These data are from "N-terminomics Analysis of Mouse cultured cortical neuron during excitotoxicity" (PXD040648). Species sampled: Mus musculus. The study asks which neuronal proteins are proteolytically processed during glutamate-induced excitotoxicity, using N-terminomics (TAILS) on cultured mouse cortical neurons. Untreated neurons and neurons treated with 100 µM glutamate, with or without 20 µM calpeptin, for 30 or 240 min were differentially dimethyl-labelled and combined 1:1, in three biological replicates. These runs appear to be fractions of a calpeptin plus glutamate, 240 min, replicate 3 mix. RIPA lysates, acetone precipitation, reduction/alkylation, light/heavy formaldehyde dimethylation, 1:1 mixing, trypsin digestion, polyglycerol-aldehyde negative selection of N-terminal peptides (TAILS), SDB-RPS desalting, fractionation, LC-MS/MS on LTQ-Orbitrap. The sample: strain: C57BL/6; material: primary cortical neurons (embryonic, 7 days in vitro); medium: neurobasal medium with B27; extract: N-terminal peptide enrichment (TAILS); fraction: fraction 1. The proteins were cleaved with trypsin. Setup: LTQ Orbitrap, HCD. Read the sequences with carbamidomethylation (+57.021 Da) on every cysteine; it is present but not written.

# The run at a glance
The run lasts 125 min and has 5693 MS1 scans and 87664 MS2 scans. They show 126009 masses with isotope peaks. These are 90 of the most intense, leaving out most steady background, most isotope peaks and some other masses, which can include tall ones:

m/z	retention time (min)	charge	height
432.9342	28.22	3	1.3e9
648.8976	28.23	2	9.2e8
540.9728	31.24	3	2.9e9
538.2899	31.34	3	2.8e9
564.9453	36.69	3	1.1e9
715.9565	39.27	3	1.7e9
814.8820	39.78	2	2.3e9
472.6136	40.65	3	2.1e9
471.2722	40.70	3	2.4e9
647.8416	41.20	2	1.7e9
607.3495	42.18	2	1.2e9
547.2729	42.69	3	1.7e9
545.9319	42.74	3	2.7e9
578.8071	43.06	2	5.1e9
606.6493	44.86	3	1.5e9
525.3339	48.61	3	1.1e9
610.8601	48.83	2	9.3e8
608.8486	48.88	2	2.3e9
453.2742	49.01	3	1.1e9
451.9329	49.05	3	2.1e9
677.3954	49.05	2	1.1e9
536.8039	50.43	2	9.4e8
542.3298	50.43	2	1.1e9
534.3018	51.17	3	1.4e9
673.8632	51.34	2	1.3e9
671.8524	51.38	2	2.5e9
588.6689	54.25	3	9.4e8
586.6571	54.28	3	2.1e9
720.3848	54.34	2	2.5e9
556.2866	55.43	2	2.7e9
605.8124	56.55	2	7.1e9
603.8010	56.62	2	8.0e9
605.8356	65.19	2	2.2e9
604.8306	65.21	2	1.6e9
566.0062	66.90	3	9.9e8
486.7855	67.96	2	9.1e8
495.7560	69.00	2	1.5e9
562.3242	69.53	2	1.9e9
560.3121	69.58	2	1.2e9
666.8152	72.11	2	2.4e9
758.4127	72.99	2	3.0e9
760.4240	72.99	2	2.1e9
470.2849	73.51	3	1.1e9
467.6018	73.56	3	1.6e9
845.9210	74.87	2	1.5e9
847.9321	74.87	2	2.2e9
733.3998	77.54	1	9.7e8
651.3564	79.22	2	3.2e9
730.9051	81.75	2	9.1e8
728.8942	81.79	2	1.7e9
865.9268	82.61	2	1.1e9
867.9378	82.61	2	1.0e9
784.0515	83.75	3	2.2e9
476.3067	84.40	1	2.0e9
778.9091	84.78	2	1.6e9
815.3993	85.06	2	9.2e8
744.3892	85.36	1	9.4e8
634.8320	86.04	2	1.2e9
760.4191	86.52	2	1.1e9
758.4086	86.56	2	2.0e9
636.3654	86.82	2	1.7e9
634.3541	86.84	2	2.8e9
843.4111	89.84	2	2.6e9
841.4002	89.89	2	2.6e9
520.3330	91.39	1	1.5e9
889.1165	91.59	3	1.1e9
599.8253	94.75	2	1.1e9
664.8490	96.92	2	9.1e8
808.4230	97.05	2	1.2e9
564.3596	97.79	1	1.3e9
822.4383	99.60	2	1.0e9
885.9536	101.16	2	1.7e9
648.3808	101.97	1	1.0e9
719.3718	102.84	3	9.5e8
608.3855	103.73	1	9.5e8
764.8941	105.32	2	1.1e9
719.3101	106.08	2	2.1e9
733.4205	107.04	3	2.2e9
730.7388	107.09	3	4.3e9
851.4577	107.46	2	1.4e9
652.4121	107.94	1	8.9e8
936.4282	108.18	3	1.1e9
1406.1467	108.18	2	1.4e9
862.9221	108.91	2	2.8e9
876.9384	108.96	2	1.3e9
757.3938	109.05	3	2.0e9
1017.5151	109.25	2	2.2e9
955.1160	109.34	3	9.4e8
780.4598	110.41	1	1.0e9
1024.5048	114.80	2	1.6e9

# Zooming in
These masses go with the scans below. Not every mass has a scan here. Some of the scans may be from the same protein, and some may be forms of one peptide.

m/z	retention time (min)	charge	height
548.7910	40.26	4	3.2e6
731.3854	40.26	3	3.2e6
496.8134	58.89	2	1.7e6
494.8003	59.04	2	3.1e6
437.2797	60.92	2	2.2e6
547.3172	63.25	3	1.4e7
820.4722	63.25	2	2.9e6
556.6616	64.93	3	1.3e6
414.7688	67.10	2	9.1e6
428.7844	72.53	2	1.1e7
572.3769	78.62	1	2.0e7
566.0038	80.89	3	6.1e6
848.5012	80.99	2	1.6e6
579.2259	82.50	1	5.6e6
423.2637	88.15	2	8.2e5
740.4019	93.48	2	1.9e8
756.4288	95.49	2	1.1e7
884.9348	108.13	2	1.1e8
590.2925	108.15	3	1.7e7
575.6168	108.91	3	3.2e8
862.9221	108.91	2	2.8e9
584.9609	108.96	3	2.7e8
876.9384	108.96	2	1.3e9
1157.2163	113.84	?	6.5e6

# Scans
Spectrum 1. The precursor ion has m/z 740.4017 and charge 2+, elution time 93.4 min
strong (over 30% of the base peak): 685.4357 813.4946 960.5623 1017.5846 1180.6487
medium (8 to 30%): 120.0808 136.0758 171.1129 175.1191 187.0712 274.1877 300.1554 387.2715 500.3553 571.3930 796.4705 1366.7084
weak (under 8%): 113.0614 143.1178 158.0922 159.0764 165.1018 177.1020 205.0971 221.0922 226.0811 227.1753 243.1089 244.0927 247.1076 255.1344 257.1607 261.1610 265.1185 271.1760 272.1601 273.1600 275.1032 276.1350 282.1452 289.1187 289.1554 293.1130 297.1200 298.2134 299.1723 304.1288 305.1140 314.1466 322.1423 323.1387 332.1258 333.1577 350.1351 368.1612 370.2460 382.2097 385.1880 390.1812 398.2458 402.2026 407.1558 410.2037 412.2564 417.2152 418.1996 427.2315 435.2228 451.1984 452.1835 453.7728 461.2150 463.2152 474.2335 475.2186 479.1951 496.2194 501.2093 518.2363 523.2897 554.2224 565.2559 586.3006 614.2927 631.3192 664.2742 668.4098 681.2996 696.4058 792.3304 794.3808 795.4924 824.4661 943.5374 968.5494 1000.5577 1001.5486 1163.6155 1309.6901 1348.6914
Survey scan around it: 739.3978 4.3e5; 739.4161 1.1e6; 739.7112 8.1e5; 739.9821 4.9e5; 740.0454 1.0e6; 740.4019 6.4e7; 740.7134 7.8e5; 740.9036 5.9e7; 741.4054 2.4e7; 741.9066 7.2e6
What each peak is: 120.0808 immonium F, 136.0758 immonium Y, 143.1178 a2, 158.0922 y1-NH3, 159.0764 GE-CO internal, 171.1129 b2, 175.1191 y1, 177.1020 GF-CO internal, 187.0712 GE internal, 205.0971 GF internal, 221.0922 YG internal, 227.1753 LI internal, 243.1089 QN internal, 257.1607 y2-NH3, 265.1185 EY-CO internal, 272.1601 a3, 274.1877 y2, 275.1032 EY-H2O internal, 276.1350 FQ internal, 282.1452 b3-H2O, 293.1130 EY internal, 298.2134 ALI internal, 299.1723 NAL internal, 300.1554 b3, 314.1466 QNA internal, 332.1258 GEY-H2O internal, 333.1577 GFQ internal, 350.1351 GEY internal, 368.1612 YGF internal, 370.2460 y3-NH3, 387.2715 y3, 407.1558 GEYG internal, 412.2564 NALI internal, 427.2315 QNAL internal, 435.2228 a4, 461.2150 FQNA internal, 463.2152 b4, 496.2194 YGFQ internal, 500.3553 y4, 571.3930 y5, 668.4098 y6-NH3, 685.4357 y6, 796.4705 y7-NH3, 813.4946 y7, 943.5374 y8-NH3, 960.5623 y8, 1000.5577 y9-NH3, 1017.5846 y9, 1163.6155 y10-NH3, 1180.6487 y10, 1309.6901 y11, 1348.6914 y12-H2O, 1366.7084 y12
Best hit: LGEYGFQNALIVR (confidence 0.90) / LGEYGFQNAILVR (confidence 0.05)
From: Albumin (ALB, P02769, Bos taurus), a common contaminant

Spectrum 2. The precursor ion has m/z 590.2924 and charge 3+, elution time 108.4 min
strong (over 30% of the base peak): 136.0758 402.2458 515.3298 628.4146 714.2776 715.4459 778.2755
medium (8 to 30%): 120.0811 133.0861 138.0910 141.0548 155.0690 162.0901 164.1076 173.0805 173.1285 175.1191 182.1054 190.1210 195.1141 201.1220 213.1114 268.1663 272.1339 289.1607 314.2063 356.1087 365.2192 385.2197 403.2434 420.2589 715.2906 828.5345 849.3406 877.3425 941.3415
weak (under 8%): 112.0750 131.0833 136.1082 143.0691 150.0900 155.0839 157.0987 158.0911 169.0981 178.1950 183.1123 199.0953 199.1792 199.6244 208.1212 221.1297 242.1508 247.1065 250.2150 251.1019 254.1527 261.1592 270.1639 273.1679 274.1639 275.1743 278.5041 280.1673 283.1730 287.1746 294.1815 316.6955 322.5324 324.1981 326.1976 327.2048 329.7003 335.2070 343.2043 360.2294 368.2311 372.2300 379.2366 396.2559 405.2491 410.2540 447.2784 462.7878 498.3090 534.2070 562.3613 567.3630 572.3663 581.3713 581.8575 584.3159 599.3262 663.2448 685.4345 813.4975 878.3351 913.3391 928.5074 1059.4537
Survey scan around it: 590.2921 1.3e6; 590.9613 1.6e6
What each peak is: 136.0758 immonium Y, 158.0911 y1-NH3, 173.1285 LS-CO internal, 175.1191 y1, 183.1123 LS-H2O internal, 201.1220 LS internal, 272.1339 y2-NH3, 289.1607 y2, 314.2063 LSL internal, 385.2197 y3-NH3, 402.2458 y3, 498.3090 y4-NH3, 515.3298 y4, 534.2070 b4, 628.4146 y5, 663.2448 b5, 714.2776 b6-CH4SO, 715.4459 y6, 778.2755 b6, 828.5345 y7, 877.3425 b7-CH4SO, 913.3391 a7, 941.3415 b7
Best hit: [Dimethyl]-M[Oxidation]PCTEDYLSLILNR (confidence 0.90)
From: Albumin (ALB, P02769, Bos taurus), a common contaminant

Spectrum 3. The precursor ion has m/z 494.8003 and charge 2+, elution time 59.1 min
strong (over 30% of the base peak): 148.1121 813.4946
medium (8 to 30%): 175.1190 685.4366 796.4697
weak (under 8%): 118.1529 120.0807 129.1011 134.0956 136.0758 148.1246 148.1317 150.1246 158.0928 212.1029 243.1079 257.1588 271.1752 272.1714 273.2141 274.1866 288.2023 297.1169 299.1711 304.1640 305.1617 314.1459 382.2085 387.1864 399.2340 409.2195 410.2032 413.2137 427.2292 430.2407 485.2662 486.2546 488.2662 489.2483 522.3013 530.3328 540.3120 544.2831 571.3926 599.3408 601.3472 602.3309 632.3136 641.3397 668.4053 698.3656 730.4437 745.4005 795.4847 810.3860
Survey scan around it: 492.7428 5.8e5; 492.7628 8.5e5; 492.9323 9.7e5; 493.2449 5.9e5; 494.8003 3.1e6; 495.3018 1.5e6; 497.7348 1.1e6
What each peak is: 120.0807 immonium F, 148.1121 a1, 158.0928 y1-NH3, 175.1190 y1, 243.1079 QN internal, 257.1588 y2-NH3, 274.1866 y2, 299.1711 NAL internal, 304.1640 b2, 314.1459 QNA internal, 427.2292 QNAL internal, 489.2483 b4, 571.3926 y5, 602.3309 b5, 668.4053 y6-NH3, 685.4366 y6, 796.4697 b7-H2O, 813.4946 y7
Best hit: [Dimethyl]-FQNALLVR (confidence 0.35) / [Dimethyl]-FQNALIVR (confidence 0.35) / [Dimethyl]-FQNAILVR (confidence 0.20)
From: Albumin (ALB, P02769, Bos taurus), a common contaminant

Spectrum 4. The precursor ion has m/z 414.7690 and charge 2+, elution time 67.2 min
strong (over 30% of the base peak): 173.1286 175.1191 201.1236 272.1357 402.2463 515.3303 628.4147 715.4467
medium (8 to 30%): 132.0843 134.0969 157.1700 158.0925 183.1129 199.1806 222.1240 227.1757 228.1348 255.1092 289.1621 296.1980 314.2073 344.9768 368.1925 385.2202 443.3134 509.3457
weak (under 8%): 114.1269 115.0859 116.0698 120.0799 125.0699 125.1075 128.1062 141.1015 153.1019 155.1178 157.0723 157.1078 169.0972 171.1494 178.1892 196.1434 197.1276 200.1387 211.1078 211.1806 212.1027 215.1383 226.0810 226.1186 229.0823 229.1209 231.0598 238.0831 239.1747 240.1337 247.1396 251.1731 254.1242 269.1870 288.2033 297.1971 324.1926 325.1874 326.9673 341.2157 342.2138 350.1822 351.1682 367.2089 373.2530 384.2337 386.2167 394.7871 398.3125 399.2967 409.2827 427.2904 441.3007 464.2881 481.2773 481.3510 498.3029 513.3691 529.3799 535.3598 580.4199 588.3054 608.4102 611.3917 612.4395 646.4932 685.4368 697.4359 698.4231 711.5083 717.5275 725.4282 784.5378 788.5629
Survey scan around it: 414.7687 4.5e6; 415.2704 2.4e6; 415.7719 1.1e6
Against scan 2, the neutral mass is about 940.33 Da lighter. The peaks in common include that scan's y1, y2, y3, y4, y5 and y6.
What each peak is: 157.1078 y1-H2O, 158.0925 y1-NH3, 173.1286 a2, 175.1191 y1, 183.1129 b2-H2O, 199.1806 LI-CO internal, 200.1387 LN-CO internal, 201.1236 b2, 227.1757 LI internal, 228.1348 LN internal, 272.1357 y2-NH3, 289.1621 y2, 296.1980 b3-H2O, 314.2073 b3, 341.2157 ILN internal, 384.2337 y3-H2O, 385.2202 y3-NH3, 399.2967 a4, 402.2463 y3, 409.2827 b4-H2O, 427.2904 b4, 498.3029 y4-NH3, 515.3303 y4, 611.3917 y5-NH3, 628.4147 y5, 697.4359 y6-H2O, 698.4231 y6-NH3, 715.4467 y6
Best hit: LSLILNR (confidence 0.95)
From: Albumin (ALB, P02769, Bos taurus), a common contaminant

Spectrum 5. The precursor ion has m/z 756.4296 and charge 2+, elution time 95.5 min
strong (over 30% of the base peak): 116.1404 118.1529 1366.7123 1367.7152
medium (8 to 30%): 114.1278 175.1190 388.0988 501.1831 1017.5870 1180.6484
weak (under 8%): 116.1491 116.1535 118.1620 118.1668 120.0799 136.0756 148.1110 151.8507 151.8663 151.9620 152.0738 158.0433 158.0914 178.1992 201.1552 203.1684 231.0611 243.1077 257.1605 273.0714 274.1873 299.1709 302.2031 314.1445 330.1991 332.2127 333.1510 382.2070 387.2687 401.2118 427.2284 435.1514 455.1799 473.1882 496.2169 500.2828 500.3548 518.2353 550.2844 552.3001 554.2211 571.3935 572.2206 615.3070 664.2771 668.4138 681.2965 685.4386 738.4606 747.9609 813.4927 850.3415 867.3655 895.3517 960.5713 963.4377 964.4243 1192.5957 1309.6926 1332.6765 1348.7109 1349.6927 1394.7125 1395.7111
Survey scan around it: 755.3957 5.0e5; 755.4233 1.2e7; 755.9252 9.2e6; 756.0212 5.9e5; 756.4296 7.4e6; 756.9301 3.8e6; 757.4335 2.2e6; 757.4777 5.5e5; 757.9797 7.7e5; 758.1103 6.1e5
Against scan 1, the neutral mass is about 32.06 Da heavier. The peaks in common include scan 1's y5, y6, y7, y8, y9, y10, y11 and y12. Shifted by that mass: that scan's b2 to 203.1684, b3 to 332.2127.
What each peak is: 118.1529 a1, 120.0799 immonium F, 136.0756 immonium Y, 158.0914 y1-NH3, 175.1190 y1, 203.1684 b2, 243.1077 QN internal, 257.1605 y2-NH3, 274.1873 y2, 299.1709 NAL internal, 314.1445 QNA internal, 332.2127 b3, 387.2687 y3, 427.2284 QNAL internal, 496.2169 YGFQ internal, 500.3548 y4, 552.3001 b5, 571.3935 y5, 668.4138 y6-NH3, 685.4386 y6, 813.4927 y7, 960.5713 y8, 1017.5870 y9, 1180.6484 y10, 1309.6926 y11, 1348.7109 y12-H2O, 1349.6927 y12-NH3, 1366.7123 y12, 1367.7152 y12 isotope
Best hit: [Dimethyl:2H(4)]-LGEYGFQNALIVR (confidence 0.55) / [Dimethyl:2H(4)]-LGEYGFQNAILVR (confidence 0.35)
From: Albumin (ALB, P02769, Bos taurus), a common contaminant

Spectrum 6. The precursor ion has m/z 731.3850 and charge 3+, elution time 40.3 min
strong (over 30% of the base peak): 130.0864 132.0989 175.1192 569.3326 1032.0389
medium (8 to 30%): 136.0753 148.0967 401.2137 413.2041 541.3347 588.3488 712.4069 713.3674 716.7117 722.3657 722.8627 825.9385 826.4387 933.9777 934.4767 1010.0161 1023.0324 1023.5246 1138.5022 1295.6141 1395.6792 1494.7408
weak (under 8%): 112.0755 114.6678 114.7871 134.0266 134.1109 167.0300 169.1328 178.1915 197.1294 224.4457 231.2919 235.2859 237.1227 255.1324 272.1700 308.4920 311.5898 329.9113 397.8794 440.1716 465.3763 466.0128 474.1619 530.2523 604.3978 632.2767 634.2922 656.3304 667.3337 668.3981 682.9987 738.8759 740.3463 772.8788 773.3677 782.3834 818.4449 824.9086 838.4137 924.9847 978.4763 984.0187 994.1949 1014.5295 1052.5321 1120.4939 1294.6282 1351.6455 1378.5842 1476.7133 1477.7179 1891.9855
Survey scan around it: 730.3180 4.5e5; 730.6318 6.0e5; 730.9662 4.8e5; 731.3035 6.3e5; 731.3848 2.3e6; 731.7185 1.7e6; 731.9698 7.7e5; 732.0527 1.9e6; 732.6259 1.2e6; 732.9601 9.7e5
What each peak is: 130.0864 b1, 169.1328 PV-CO internal, 175.1192 y1, 197.1294 PV internal, 401.2137 y7-NH3^2, 413.2041 PVSE internal, 569.3326 PVSEK[Dimethyl] internal, 588.3488 y5, 668.3981 PVSEK[Dimethyl]V internal, 738.8759 y12-H2O^2, 818.4449 y7, 825.9385 y13^2, 826.4387 y13^2 isotope, 933.9777 y15^2, 934.4767 y15^2 isotope, 978.4763 y8, 1023.0324 y17-H2O^2, 1023.5246 y17-NH3^2, 1032.0389 y17^2, 1120.4939 y9-H2O, 1138.5022 y9, 1294.6282 y10, 1395.6792 y11, 1477.7179 y12-NH3, 1494.7408 y12
Best hit: [Dimethyl]-TPVSEK[Dimethyl]VTK[Dimethyl]CCTESLVNR (confidence 0.90)
From: Albumin (ALB, P02769, Bos taurus), a common contaminant

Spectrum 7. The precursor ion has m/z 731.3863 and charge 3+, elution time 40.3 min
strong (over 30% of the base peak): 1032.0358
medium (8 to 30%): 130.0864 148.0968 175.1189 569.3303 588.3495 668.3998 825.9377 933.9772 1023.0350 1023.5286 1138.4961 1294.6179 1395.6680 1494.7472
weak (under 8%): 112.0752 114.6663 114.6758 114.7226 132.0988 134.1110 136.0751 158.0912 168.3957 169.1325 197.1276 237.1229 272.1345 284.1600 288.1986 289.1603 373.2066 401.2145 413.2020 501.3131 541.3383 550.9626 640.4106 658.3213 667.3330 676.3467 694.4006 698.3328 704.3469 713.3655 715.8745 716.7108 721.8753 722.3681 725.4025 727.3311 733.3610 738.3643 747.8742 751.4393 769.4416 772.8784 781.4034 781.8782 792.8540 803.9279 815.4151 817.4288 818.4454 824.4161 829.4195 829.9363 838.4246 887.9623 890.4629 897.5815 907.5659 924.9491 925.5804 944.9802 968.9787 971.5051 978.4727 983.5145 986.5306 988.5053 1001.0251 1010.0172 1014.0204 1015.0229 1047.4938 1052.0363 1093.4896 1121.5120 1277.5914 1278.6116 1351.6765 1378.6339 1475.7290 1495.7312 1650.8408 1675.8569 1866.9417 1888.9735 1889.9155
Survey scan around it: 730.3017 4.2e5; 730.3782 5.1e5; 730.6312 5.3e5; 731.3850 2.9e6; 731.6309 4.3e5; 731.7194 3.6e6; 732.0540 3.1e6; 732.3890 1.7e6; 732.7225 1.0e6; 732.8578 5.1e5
Same precursor as scan 6 and at about the same time. The peaks in common include scan 6's y8, y9, y10, y11, y12, y13^2, y15^2 and y17^2.
What each peak is: 130.0864 b1, 158.0912 y1-NH3, 169.1325 PV-CO internal, 175.1189 y1, 197.1276 PV internal, 272.1345 y2-NH3, 284.1600 PVS internal, 289.1603 y2, 373.2066 SEK[Dimethyl] internal, 401.2145 y7-NH3^2, 413.2020 PVSE internal, 501.3131 y4, 569.3303 PVSEK[Dimethyl] internal, 588.3495 y5, 668.3998 PVSEK[Dimethyl]V internal, 698.3328 y11^2, 747.8742 y12^2, 817.4288 y13-NH3^2, 818.4454 y7, 825.9377 y13^2, 890.4629 y14^2, 933.9772 y15^2, 978.4727 y8, 983.5145 y16^2, 1001.0251 b17-NH3^2, 1023.0350 y17-H2O^2, 1023.5286 y17-NH3^2, 1032.0358 y17^2, 1138.4961 y9, 1277.5914 y10-NH3, 1294.6179 y10, 1378.6339 y11-NH3, 1395.6680 y11, 1494.7472 y12, 1650.8408 y13, 1866.9417 y15
Best hit: [Dimethyl]-TPVSEK[Dimethyl]VTK[Dimethyl]CCTESLVNR (confidence 0.90)
From: Albumin (ALB, P02769, Bos taurus), a common contaminant

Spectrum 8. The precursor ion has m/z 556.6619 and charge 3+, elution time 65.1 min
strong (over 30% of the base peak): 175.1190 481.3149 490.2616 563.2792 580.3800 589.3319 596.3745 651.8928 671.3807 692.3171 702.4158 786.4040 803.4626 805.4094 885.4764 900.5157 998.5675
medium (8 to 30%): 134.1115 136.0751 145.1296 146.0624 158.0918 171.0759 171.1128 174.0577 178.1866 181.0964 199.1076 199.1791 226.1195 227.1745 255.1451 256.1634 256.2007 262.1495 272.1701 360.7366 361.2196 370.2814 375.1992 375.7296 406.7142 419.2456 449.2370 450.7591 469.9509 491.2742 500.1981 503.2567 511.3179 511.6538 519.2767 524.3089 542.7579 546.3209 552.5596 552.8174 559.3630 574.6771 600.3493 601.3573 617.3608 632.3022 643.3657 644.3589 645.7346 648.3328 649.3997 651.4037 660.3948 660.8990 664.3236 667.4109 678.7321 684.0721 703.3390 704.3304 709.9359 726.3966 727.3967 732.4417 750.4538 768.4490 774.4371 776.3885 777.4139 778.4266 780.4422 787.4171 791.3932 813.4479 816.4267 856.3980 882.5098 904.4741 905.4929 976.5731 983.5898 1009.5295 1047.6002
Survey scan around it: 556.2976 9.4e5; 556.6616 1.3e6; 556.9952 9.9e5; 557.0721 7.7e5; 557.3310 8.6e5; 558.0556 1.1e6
What each peak is: 158.0918 y1-NH3, 175.1190 y1, 256.2007 b2, 262.1495 y2, 361.2196 y3, 375.7296 b7-H2O^2, 450.7591 y8^2, 481.3149 b4, 490.2616 y4, 580.3800 b5, 589.3319 y5, 649.3997 b6-H2O, 667.4109 b6, 702.4158 y6, 750.4538 b7-H2O, 768.4490 b7, 803.4626 y7, 882.5098 y8-H2O, 900.5157 y8
Best hit: K[Dimethyl]VPQVSTPTLVEVSR (confidence 0.85)
From: Albumin (ALB, P02769, Bos taurus), a common contaminant

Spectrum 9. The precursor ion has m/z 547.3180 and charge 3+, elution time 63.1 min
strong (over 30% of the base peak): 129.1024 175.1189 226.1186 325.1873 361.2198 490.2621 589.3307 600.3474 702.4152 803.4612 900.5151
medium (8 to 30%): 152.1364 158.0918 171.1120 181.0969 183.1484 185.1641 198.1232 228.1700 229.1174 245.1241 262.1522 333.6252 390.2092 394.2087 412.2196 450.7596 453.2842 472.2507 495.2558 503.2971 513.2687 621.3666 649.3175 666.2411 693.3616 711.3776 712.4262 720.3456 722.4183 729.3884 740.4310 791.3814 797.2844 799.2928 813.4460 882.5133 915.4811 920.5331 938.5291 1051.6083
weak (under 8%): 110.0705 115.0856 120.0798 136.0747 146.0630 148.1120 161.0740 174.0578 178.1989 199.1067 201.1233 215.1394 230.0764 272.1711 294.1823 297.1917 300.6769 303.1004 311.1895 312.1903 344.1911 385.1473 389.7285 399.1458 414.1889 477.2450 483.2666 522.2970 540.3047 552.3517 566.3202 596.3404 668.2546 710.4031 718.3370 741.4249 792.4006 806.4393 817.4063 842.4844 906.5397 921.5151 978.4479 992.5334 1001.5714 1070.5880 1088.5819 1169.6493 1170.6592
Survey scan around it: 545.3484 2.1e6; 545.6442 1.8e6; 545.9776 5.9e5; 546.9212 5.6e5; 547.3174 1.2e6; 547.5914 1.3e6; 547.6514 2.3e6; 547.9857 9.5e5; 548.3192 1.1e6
Relative to scan 8, the neutral mass is about 28.03 Da lighter. Recurring here: scan 8's y2, y3, y4, y5, y6, y7, y8 and y8^2. Shifted by that mass: scan 8's b2 to 228.1700, b4 to 453.2842, b5 to 552.3517, b7 to 740.4310.
What each peak is: 158.0918 y1-NH3, 171.1120 TP-CO internal, 175.1189 y1, 181.0969 TP-H2O internal, 198.1232 PQ-CO internal, 199.1067 TP internal, 201.1233 VE-CO internal, 215.1394 TL internal, 226.1186 PQ internal, 228.1700 b2, 229.1174 VE internal, 245.1241 y2-NH3, 262.1522 y2, 294.1823 PTL-H2O internal, 311.1895 b6-H2O^2, 312.1903 PTL internal, 325.1873 VPQ internal, 344.1911 y3-NH3, 361.2198 y3, 412.2196 PQVS internal, 450.7596 y8^2, 453.2842 b4, 472.2507 y4-H2O, 490.2621 y4, 513.2687 PQVST internal, 540.3047 PTLVE internal, 552.3517 b5, 589.3307 y5, 621.3666 b6-H2O, 702.4152 y6, 722.4183 b7-H2O, 740.4310 b7, 803.4612 y7, 882.5133 y8-H2O, 900.5151 y8, 921.5151 b9-NH3, 938.5291 b9, 1001.5714 y9, 1051.6083 b10, 1070.5880 y10-H2O, 1088.5819 y10, 1169.6493 y11-H2O, 1170.6592 y11-H2O isotope
Best hit: KVPQVSTPTLVEVSR (confidence 0.99)
From: Albumin (ALB, P02769, Bos taurus), a common contaminant

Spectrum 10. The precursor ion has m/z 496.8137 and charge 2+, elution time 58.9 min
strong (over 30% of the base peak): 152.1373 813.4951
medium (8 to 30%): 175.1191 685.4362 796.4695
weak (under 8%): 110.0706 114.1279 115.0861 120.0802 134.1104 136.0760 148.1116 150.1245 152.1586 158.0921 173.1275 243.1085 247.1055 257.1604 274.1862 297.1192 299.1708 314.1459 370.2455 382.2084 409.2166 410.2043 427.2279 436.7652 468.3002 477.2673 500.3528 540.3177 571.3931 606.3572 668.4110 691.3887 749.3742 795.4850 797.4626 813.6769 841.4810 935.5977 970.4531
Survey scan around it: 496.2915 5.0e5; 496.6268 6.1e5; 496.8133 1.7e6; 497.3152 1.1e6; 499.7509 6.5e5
What each peak is: 120.0802 immonium F, 152.1373 a1, 158.0921 y1-NH3, 175.1191 y1, 243.1085 QN internal, 257.1604 y2-NH3, 274.1862 y2, 299.1708 NAL internal, 314.1459 QNA internal, 370.2455 y3-NH3, 427.2279 QNAL internal, 500.3528 y4, 571.3931 y5, 606.3572 b5, 668.4110 y6-NH3, 685.4362 y6, 796.4695 y7-NH3, 813.4951 y7
Best hit: [Dimethyl:2H(4)]-FQNALLVR (confidence 0.35) / [Dimethyl:2H(4)]-FQNALIVR (confidence 0.35) / [Dimethyl:2H(4)]-FQNAILVR (confidence 0.20)
From: Albumin (ALB, P02769, Bos taurus), a common contaminant

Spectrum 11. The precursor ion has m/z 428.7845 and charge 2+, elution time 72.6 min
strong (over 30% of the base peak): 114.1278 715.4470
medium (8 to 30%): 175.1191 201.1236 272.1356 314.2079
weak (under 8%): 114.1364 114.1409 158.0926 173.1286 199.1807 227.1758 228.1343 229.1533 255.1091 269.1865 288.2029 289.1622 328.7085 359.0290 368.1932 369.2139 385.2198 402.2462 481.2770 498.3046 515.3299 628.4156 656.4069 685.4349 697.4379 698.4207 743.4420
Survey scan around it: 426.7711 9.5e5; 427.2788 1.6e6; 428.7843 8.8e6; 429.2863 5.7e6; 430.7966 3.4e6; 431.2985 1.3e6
Compared with scan 4, this peptide measures about 28.03 Da heavier. Shared peaks include that scan's y1, y2, y3, y4, y5 and y6. Moved by the same mass: that scan's b2 to 229.1533.
What each peak is: 114.1278 a1, 158.0926 y1-NH3, 173.1286 SL-CO internal, 175.1191 y1, 199.1807 LI-CO internal, 201.1236 SL internal, 227.1758 LI internal, 228.1343 LN internal, 229.1533 b2, 272.1356 y2-NH3, 289.1622 y2, 314.2079 SLI internal, 385.2198 y3-NH3, 402.2462 y3, 498.3046 y4-NH3, 515.3299 y4, 628.4156 y5, 697.4379 y6-H2O, 698.4207 y6-NH3, 715.4470 y6
Best hit: [Dimethyl]-LSLILNR (confidence 0.90)
From: Albumin (ALB, P02769, Bos taurus), a common contaminant

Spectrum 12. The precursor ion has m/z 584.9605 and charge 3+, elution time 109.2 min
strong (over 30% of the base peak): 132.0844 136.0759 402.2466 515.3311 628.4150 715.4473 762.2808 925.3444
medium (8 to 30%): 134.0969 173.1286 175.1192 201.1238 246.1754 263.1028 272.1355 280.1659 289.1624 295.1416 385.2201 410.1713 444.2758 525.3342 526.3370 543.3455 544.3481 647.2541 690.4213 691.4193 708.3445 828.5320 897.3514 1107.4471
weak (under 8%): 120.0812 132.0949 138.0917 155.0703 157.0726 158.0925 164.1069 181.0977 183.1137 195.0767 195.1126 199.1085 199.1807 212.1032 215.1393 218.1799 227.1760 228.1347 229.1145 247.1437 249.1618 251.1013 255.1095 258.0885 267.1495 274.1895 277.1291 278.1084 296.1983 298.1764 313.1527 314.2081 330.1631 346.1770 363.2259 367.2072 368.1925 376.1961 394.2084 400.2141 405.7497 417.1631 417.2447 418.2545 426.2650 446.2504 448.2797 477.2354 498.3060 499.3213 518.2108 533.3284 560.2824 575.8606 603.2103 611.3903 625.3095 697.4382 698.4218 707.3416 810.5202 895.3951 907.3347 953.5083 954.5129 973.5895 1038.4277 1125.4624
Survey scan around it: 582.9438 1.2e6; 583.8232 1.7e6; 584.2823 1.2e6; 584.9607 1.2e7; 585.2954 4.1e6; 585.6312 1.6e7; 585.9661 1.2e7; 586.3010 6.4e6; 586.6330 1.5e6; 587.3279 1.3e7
Against scan 2, the neutral mass is about 16.00 Da lighter. The peaks in common include scan 2's y1, y2, y3, y4, y5, y6 and y7. Shifted by that mass: that scan's b4 to 518.2108, b5 to 647.2541, b6 to 762.2808, b7 to 925.3444.
What each peak is: 132.0844 a1, 136.0759 immonium Y, 158.0925 y1-NH3, 173.1286 LS-CO internal, 175.1192 y1, 183.1137 LS-H2O internal, 199.1807 LI-CO internal, 201.1238 LS internal, 227.1760 LI internal, 228.1347 LN internal, 272.1355 y2-NH3, 289.1624 y2, 296.1983 LSL-H2O internal, 314.2081 LSL internal, 385.2201 y3-NH3, 402.2466 y3, 417.1631 b3, 498.3060 y4-NH3, 515.3311 y4, 518.2108 b4, 603.2103 PCTED internal, 611.3903 y5-NH3, 628.4150 y5, 647.2541 b5, 697.4382 y6-H2O, 698.4218 y6-NH3, 715.4473 y6, 762.2808 b6, 810.5202 y7-H2O, 828.5320 y7, 897.3514 a7, 907.3347 b7-H2O, 925.3444 b7, 973.5895 y8-H2O, 1038.4277 b8, 1107.4471 b9-H2O, 1125.4624 b9
Best hit: [Dimethyl]-MPCTEDYLSLILNR (confidence 0.90)
From: Albumin (ALB, P02769, Bos taurus), a common contaminant

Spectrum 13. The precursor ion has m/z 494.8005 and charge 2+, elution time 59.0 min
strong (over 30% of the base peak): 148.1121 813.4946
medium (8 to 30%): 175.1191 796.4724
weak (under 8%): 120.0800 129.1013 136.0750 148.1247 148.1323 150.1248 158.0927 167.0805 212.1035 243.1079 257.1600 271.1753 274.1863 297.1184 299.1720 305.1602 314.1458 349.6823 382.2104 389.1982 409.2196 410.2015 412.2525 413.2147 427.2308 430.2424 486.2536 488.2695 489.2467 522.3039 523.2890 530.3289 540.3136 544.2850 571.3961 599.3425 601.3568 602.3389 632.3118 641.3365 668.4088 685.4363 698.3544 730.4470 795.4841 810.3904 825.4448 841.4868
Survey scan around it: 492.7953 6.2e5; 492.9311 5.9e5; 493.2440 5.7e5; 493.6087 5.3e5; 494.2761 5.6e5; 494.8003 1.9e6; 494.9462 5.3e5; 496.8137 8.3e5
What each peak is: 120.0800 immonium F, 148.1121 a1, 158.0927 y1-NH3, 175.1191 y1, 243.1079 QN internal, 257.1600 y2-NH3, 274.1863 y2, 299.1720 NAL internal, 314.1458 QNA internal, 412.2525 NALL internal, 427.2308 QNAL internal, 489.2467 b4, 571.3961 y5, 668.4088 y6-NH3, 685.4363 y6, 796.4724 b7-H2O, 813.4946 y7
Best hit: [Dimethyl]-FQNALLVR (confidence 0.35) / [Dimethyl]-FQNALIVR (confidence 0.35) / [Dimethyl]-FQNAILVR (confidence 0.20)
From: Albumin (ALB, P02769, Bos taurus), a common contaminant

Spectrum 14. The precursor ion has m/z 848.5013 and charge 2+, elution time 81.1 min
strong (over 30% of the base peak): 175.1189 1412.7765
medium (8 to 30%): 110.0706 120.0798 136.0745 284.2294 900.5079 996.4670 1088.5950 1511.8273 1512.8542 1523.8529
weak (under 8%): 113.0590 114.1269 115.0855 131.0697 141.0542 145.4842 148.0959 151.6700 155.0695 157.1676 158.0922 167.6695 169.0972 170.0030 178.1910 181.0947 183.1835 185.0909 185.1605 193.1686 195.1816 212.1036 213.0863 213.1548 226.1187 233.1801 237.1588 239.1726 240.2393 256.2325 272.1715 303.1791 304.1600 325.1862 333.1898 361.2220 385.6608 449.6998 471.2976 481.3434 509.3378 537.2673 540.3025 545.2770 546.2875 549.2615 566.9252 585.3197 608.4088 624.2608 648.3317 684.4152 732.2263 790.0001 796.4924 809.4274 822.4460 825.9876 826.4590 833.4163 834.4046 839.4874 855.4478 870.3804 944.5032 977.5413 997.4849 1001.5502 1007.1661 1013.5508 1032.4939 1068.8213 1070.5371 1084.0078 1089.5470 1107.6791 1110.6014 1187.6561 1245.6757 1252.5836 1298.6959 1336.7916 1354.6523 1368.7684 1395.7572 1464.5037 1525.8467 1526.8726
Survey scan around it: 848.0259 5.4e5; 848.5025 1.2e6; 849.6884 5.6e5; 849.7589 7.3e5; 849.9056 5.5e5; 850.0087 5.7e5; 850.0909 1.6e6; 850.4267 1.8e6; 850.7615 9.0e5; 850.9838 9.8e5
Relative to scan 8, the neutral mass is about 28.02 Da heavier. Shared peaks include scan 8's y1, y3 and y8. Moved by the same mass: that scan's b2 to 284.2294, b4 to 509.3378, b5 to 608.4088.
What each peak is: 157.1676 a1, 158.0922 y1-NH3, 175.1189 y1, 185.1605 b1, 256.2325 a2, 284.2294 b2, 325.1862 VPQ internal, 361.2220 y3, 481.3434 a4, 509.3378 b4, 540.3025 PTLVE internal, 585.3197 y11-H2O^2, 608.4088 b5, 684.4152 y6-H2O, 796.4924 b7, 839.4874 prec-H2O^2, 900.5079 y8, 1001.5502 y9, 1088.5950 y10, 1107.6791 b10, 1187.6561 y11, 1298.6959 y12-NH3, 1395.7572 y13-NH3, 1412.7765 y13, 1511.8273 y14
Best hit: [Dimethyl]-K[Dimethyl]VPQVSTPTLVEVSR (confidence 0.90)
From: Albumin (ALB, P02769, Bos taurus), a common contaminant

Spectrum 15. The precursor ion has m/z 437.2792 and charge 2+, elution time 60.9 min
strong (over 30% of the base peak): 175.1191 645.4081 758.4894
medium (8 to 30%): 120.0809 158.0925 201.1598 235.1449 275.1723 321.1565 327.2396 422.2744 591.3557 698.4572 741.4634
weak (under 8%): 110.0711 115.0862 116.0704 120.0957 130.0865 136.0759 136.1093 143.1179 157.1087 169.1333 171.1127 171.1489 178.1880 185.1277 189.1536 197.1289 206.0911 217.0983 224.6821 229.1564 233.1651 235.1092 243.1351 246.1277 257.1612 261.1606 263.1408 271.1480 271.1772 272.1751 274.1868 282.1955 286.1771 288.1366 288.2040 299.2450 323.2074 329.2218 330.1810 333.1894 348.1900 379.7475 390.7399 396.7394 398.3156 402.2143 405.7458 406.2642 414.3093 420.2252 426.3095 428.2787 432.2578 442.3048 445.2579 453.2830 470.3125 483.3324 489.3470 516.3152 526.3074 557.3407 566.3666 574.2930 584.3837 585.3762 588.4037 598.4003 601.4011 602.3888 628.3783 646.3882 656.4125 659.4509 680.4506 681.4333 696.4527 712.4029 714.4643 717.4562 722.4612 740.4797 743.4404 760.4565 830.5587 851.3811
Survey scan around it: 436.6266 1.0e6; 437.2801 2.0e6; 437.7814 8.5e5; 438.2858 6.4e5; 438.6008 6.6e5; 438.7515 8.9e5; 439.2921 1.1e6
What each peak is: 116.0704 b1, 143.1179 LG-CO internal, 157.1087 y1-H2O, 158.0925 y1-NH3, 171.1127 LG internal, 175.1191 y1, 201.1598 a2, 229.1564 b2, 286.1771 b3, 323.2074 y6^2, 327.2396 LGK[Dimethyl] internal, 333.1894 y3, 379.7475 y7^2, 414.3093 a4, 426.3095 LGK[Dimethyl]V internal, 428.2787 prec-H2O^2, 432.2578 y4, 442.3048 b4, 598.4003 b6, 628.3783 y6-NH3, 645.4081 y6, 681.4333 b7-H2O, 740.4797 y7-H2O, 741.4634 y7-NH3, 758.4894 y7
Best hit: [Dimethyl]-SLGK[Dimethyl]VGTR (confidence 0.90)
From: Albumin (ALB, P02769, Bos taurus), a common contaminant

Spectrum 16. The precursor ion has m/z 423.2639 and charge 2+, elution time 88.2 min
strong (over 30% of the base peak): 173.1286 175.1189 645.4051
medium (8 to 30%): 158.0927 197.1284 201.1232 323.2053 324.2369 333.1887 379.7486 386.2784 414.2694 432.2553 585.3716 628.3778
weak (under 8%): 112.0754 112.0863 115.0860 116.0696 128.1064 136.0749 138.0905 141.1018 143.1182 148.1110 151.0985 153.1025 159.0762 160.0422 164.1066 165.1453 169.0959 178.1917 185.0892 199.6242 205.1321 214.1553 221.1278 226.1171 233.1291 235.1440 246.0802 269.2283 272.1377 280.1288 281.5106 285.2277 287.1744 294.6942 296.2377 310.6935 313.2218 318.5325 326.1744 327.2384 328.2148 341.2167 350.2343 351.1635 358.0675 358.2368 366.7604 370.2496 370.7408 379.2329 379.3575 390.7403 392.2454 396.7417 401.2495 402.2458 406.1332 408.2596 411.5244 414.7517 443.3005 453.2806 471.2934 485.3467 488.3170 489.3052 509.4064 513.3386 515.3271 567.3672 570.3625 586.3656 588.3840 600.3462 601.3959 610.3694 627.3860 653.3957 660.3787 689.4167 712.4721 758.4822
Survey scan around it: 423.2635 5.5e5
Against scan 15, the neutral mass is about 28.03 Da lighter. Shared peaks include scan 15's y1, y3, y4, y6, y6^2, y7 and y7^2. Moved by the same mass: that scan's b2 to 201.1232, b4 to 414.2694, b6 to 570.3625.
What each peak is: 112.0863 immonium R-NH3, 158.0927 y1-NH3, 159.0762 GT internal, 173.1286 a2, 175.1189 y1, 201.1232 b2, 214.1553 GK[Dimethyl] internal, 294.6942 y5^2, 313.2218 GK[Dimethyl]V internal, 323.2053 y6^2, 327.2384 LGK[Dimethyl] internal, 333.1887 y3, 370.7408 y7-H2O^2, 379.7486 y7^2, 386.2784 a4, 414.2694 b4, 414.7517 prec-NH3^2, 432.2553 y4, 485.3467 a5, 513.3386 b5, 570.3625 b6, 588.3840 y5, 627.3860 y6-H2O, 628.3778 y6-NH3, 645.4051 y6, 653.3957 b7-H2O, 758.4822 y7
Best hit: SLGK[Dimethyl]VGTR (confidence 0.90)
From: Albumin (ALB, P02769, Bos taurus), a common contaminant

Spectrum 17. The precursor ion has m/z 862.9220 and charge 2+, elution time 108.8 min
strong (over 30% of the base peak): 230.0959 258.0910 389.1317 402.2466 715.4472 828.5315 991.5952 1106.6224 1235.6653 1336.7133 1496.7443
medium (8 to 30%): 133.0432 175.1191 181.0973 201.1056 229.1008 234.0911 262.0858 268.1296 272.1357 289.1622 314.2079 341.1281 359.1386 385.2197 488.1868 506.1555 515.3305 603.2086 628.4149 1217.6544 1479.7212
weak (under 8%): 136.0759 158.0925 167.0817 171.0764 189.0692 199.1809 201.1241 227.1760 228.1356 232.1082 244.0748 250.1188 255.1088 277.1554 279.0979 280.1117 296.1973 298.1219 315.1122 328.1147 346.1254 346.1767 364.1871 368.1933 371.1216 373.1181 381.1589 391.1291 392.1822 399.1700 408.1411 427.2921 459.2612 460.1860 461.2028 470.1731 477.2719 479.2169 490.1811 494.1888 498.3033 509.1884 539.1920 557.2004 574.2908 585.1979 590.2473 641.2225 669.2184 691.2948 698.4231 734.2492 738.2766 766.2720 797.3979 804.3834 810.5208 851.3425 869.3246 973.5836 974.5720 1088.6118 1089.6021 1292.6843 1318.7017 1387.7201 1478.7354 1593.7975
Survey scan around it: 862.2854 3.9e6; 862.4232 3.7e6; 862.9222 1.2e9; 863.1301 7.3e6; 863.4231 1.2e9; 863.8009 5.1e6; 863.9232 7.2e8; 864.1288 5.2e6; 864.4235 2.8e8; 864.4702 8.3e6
Compared with scan 12, the neutral mass is about 28.03 Da lighter. The peaks in common include scan 12's y1, y2, y3, y4, y5, y6 and y7. Shifted by that mass: scan 12's b3 to 389.1317, b4 to 490.1811, b6 to 734.2492.
What each peak is: 133.0432 immonium C(cam), 136.0759 immonium Y, 158.0925 y1-NH3, 175.1191 y1, 199.1809 LI-CO internal, 201.1056 a2, 201.1241 LS internal, 227.1760 LI internal, 228.1356 LN internal, 229.1008 b2, 230.0959 PC-CO internal, 234.0911 CT-CO internal, 244.0748 CT-H2O internal, 258.0910 PC internal, 262.0858 CT internal, 272.1357 y2-NH3, 277.1554 YL internal, 279.0979 DY internal, 289.1622 y2, 296.1973 LSL-H2O internal, 314.2079 LSL internal, 328.1147 TED-H2O internal, 341.1281 PCT-H2O internal, 346.1254 TED internal, 346.1767 YLS-H2O internal, 359.1386 PCT internal, 364.1871 YLS internal, 371.1216 b3-H2O, 373.1181 CTE-H2O internal, 385.2197 y3-NH3, 389.1317 b3, 391.1291 CTE internal, 392.1822 DYL internal, 402.2466 y3, 408.1411 EDY internal, 427.2921 LSLI internal, 477.2719 YLSL internal, 479.2169 DYLS internal, 490.1811 b4, 498.3033 y4-NH3, 506.1555 CTED internal, 509.1884 TEDY internal, 515.3305 y4, 603.2086 PCTED internal, 628.4149 y5, 698.4231 y6-NH3, 715.4472 y6, 734.2492 b6, 766.2720 PCTEDY internal, 797.3979 y13^2, 810.5208 y7-H2O, 828.5315 y7, 973.5836 y8-H2O, 974.5720 y8-NH3, 991.5952 y8, 1088.6118 y9-H2O, 1089.6021 y9-NH3, 1106.6224 y9, 1217.6544 y10-H2O, 1235.6653 y10, 1318.7017 y11-H2O, 1336.7133 y11, 1478.7354 y12-H2O, 1479.7212 y12-NH3, 1496.7443 y12, 1593.7975 y13
Best hit: MPCTEDYLSLILNR (confidence 0.99)
From: Albumin (ALB, P02769, Bos taurus), a common contaminant

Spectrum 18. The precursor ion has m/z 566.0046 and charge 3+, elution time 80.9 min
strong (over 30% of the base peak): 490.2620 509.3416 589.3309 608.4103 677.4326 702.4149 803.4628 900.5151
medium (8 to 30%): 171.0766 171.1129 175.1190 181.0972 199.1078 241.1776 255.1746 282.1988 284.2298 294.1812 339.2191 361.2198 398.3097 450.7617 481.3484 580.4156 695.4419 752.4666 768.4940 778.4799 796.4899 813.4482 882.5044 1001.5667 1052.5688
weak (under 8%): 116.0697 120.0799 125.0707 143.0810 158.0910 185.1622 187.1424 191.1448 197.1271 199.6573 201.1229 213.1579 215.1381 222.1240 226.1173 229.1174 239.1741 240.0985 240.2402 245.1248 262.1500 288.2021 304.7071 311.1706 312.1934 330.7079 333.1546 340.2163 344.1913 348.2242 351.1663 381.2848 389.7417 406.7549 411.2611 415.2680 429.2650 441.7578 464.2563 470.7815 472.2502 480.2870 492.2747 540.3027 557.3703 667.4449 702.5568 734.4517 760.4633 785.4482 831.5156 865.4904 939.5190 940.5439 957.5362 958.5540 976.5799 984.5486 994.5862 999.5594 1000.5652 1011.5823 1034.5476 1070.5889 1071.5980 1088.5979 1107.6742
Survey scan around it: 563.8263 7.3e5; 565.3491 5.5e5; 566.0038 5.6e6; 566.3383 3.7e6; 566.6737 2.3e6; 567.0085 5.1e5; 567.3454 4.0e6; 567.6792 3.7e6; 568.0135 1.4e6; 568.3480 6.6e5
The same neutral mass as scan 14, in a different charge state and at about the same time. The peaks in common include that scan's b5, b7, b10, y1, y3, y8, y9 and y10.
What each peak is: 158.0910 y1-NH3, 171.1129 TP-CO internal, 175.1190 y1, 181.0972 TP-H2O internal, 185.1622 b1, 187.1424 TL-CO internal, 191.1448 b3^2, 197.1271 VP internal, 199.1078 TP internal, 201.1229 VE-CO internal, 213.1579 LV internal, 215.1381 TL internal, 226.1173 PQ internal, 229.1174 VE internal, 245.1248 y2-NH3, 255.1746 b4^2, 262.1500 y2, 284.2298 b2, 294.1812 PTL-H2O internal, 304.7071 b5^2, 312.1934 PTL internal, 339.2191 b6-H2O^2, 344.1913 y3-NH3, 348.2242 b6^2, 361.2198 y3, 381.2848 b3, 389.7417 b7-H2O^2, 411.2611 PTLV internal, 441.7578 y8-H2O^2, 450.7617 y8^2, 472.2502 y4-H2O, 481.3484 a4, 490.2620 y4, 492.2747 y9-H2O^2, 509.3416 b4, 540.3027 PTLVE internal, 580.4156 a5, 589.3309 y5, 608.4103 b5, 667.4449 a6, 677.4326 b6-H2O, 695.4419 b6, 702.4149 y6, 768.4940 a7, 778.4799 b7-H2O, 785.4482 y7-H2O, 796.4899 b7, 803.4628 y7, 882.5044 y8-H2O, 900.5151 y8, 976.5799 b9-H2O, 984.5486 y9-NH3, 994.5862 b9, 1001.5667 y9, 1070.5889 y10-H2O, 1071.5980 y10-H2O isotope, 1088.5979 y10, 1107.6742 b10
Best hit: [Dimethyl]-K[Dimethyl]VPQVSTPTLVEVSR (confidence 0.90)
From: Albumin (ALB, P02769, Bos taurus), a common contaminant

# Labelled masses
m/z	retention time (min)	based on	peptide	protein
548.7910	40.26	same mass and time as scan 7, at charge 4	[Dimethyl]-TPVSEK[Dimethyl]VTK[Dimethyl]CCTESLVNR	ALB of Bos taurus, a contaminant
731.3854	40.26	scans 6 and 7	[Dimethyl]-TPVSEK[Dimethyl]VTK[Dimethyl]CCTESLVNR	ALB of Bos taurus, a contaminant
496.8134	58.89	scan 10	[Dimethyl:2H(4)]-FQNALLVR (I or L uncertain)	ALB of Bos taurus, a contaminant
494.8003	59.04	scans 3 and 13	[Dimethyl]-FQNALLVR (I or L uncertain)	ALB of Bos taurus, a contaminant
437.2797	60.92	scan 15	[Dimethyl]-SLGK[Dimethyl]VGTR	ALB of Bos taurus, a contaminant
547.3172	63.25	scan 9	KVPQVSTPTLVEVSR	ALB of Bos taurus, a contaminant
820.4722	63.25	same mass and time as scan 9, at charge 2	KVPQVSTPTLVEVSR	ALB of Bos taurus, a contaminant
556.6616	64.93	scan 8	K[Dimethyl]VPQVSTPTLVEVSR	ALB of Bos taurus, a contaminant
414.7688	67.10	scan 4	LSLILNR	ALB of Bos taurus, a contaminant
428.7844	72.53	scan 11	[Dimethyl]-LSLILNR	ALB of Bos taurus, a contaminant
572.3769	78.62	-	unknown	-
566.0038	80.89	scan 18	[Dimethyl]-K[Dimethyl]VPQVSTPTLVEVSR	ALB of Bos taurus, a contaminant
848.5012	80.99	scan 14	[Dimethyl]-K[Dimethyl]VPQVSTPTLVEVSR	ALB of Bos taurus, a contaminant
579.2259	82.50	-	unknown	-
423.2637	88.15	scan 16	SLGK[Dimethyl]VGTR	ALB of Bos taurus, a contaminant
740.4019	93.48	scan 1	LGEYGFQNALIVR	ALB of Bos taurus, a contaminant
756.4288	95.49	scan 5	[Dimethyl:2H(4)]-LGEYGFQNALIVR (I or L uncertain)	ALB of Bos taurus, a contaminant
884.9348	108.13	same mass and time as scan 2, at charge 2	[Dimethyl]-M[Oxidation]PCTEDYLSLILNR	ALB of Bos taurus, a contaminant
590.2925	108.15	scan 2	[Dimethyl]-M[Oxidation]PCTEDYLSLILNR	ALB of Bos taurus, a contaminant
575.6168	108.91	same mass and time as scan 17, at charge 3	MPCTEDYLSLILNR	ALB of Bos taurus, a contaminant
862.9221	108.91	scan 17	MPCTEDYLSLILNR	ALB of Bos taurus, a contaminant
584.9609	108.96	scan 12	[Dimethyl]-MPCTEDYLSLILNR	ALB of Bos taurus, a contaminant
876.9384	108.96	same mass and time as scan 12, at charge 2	[Dimethyl]-MPCTEDYLSLILNR	ALB of Bos taurus, a contaminant
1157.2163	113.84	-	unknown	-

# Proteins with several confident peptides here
- Scans 1, 2, 3, 4, 5, 6, 7, 8, 9, 10, 11, 12, 13, 14, 15, 16, 17 and 18: 7 peptides of Albumin (ALB, P02769, Bos taurus), a common contaminant. These scans cover residues 421-433, 437-459, 469-482 and 490-507 of its 607 residues.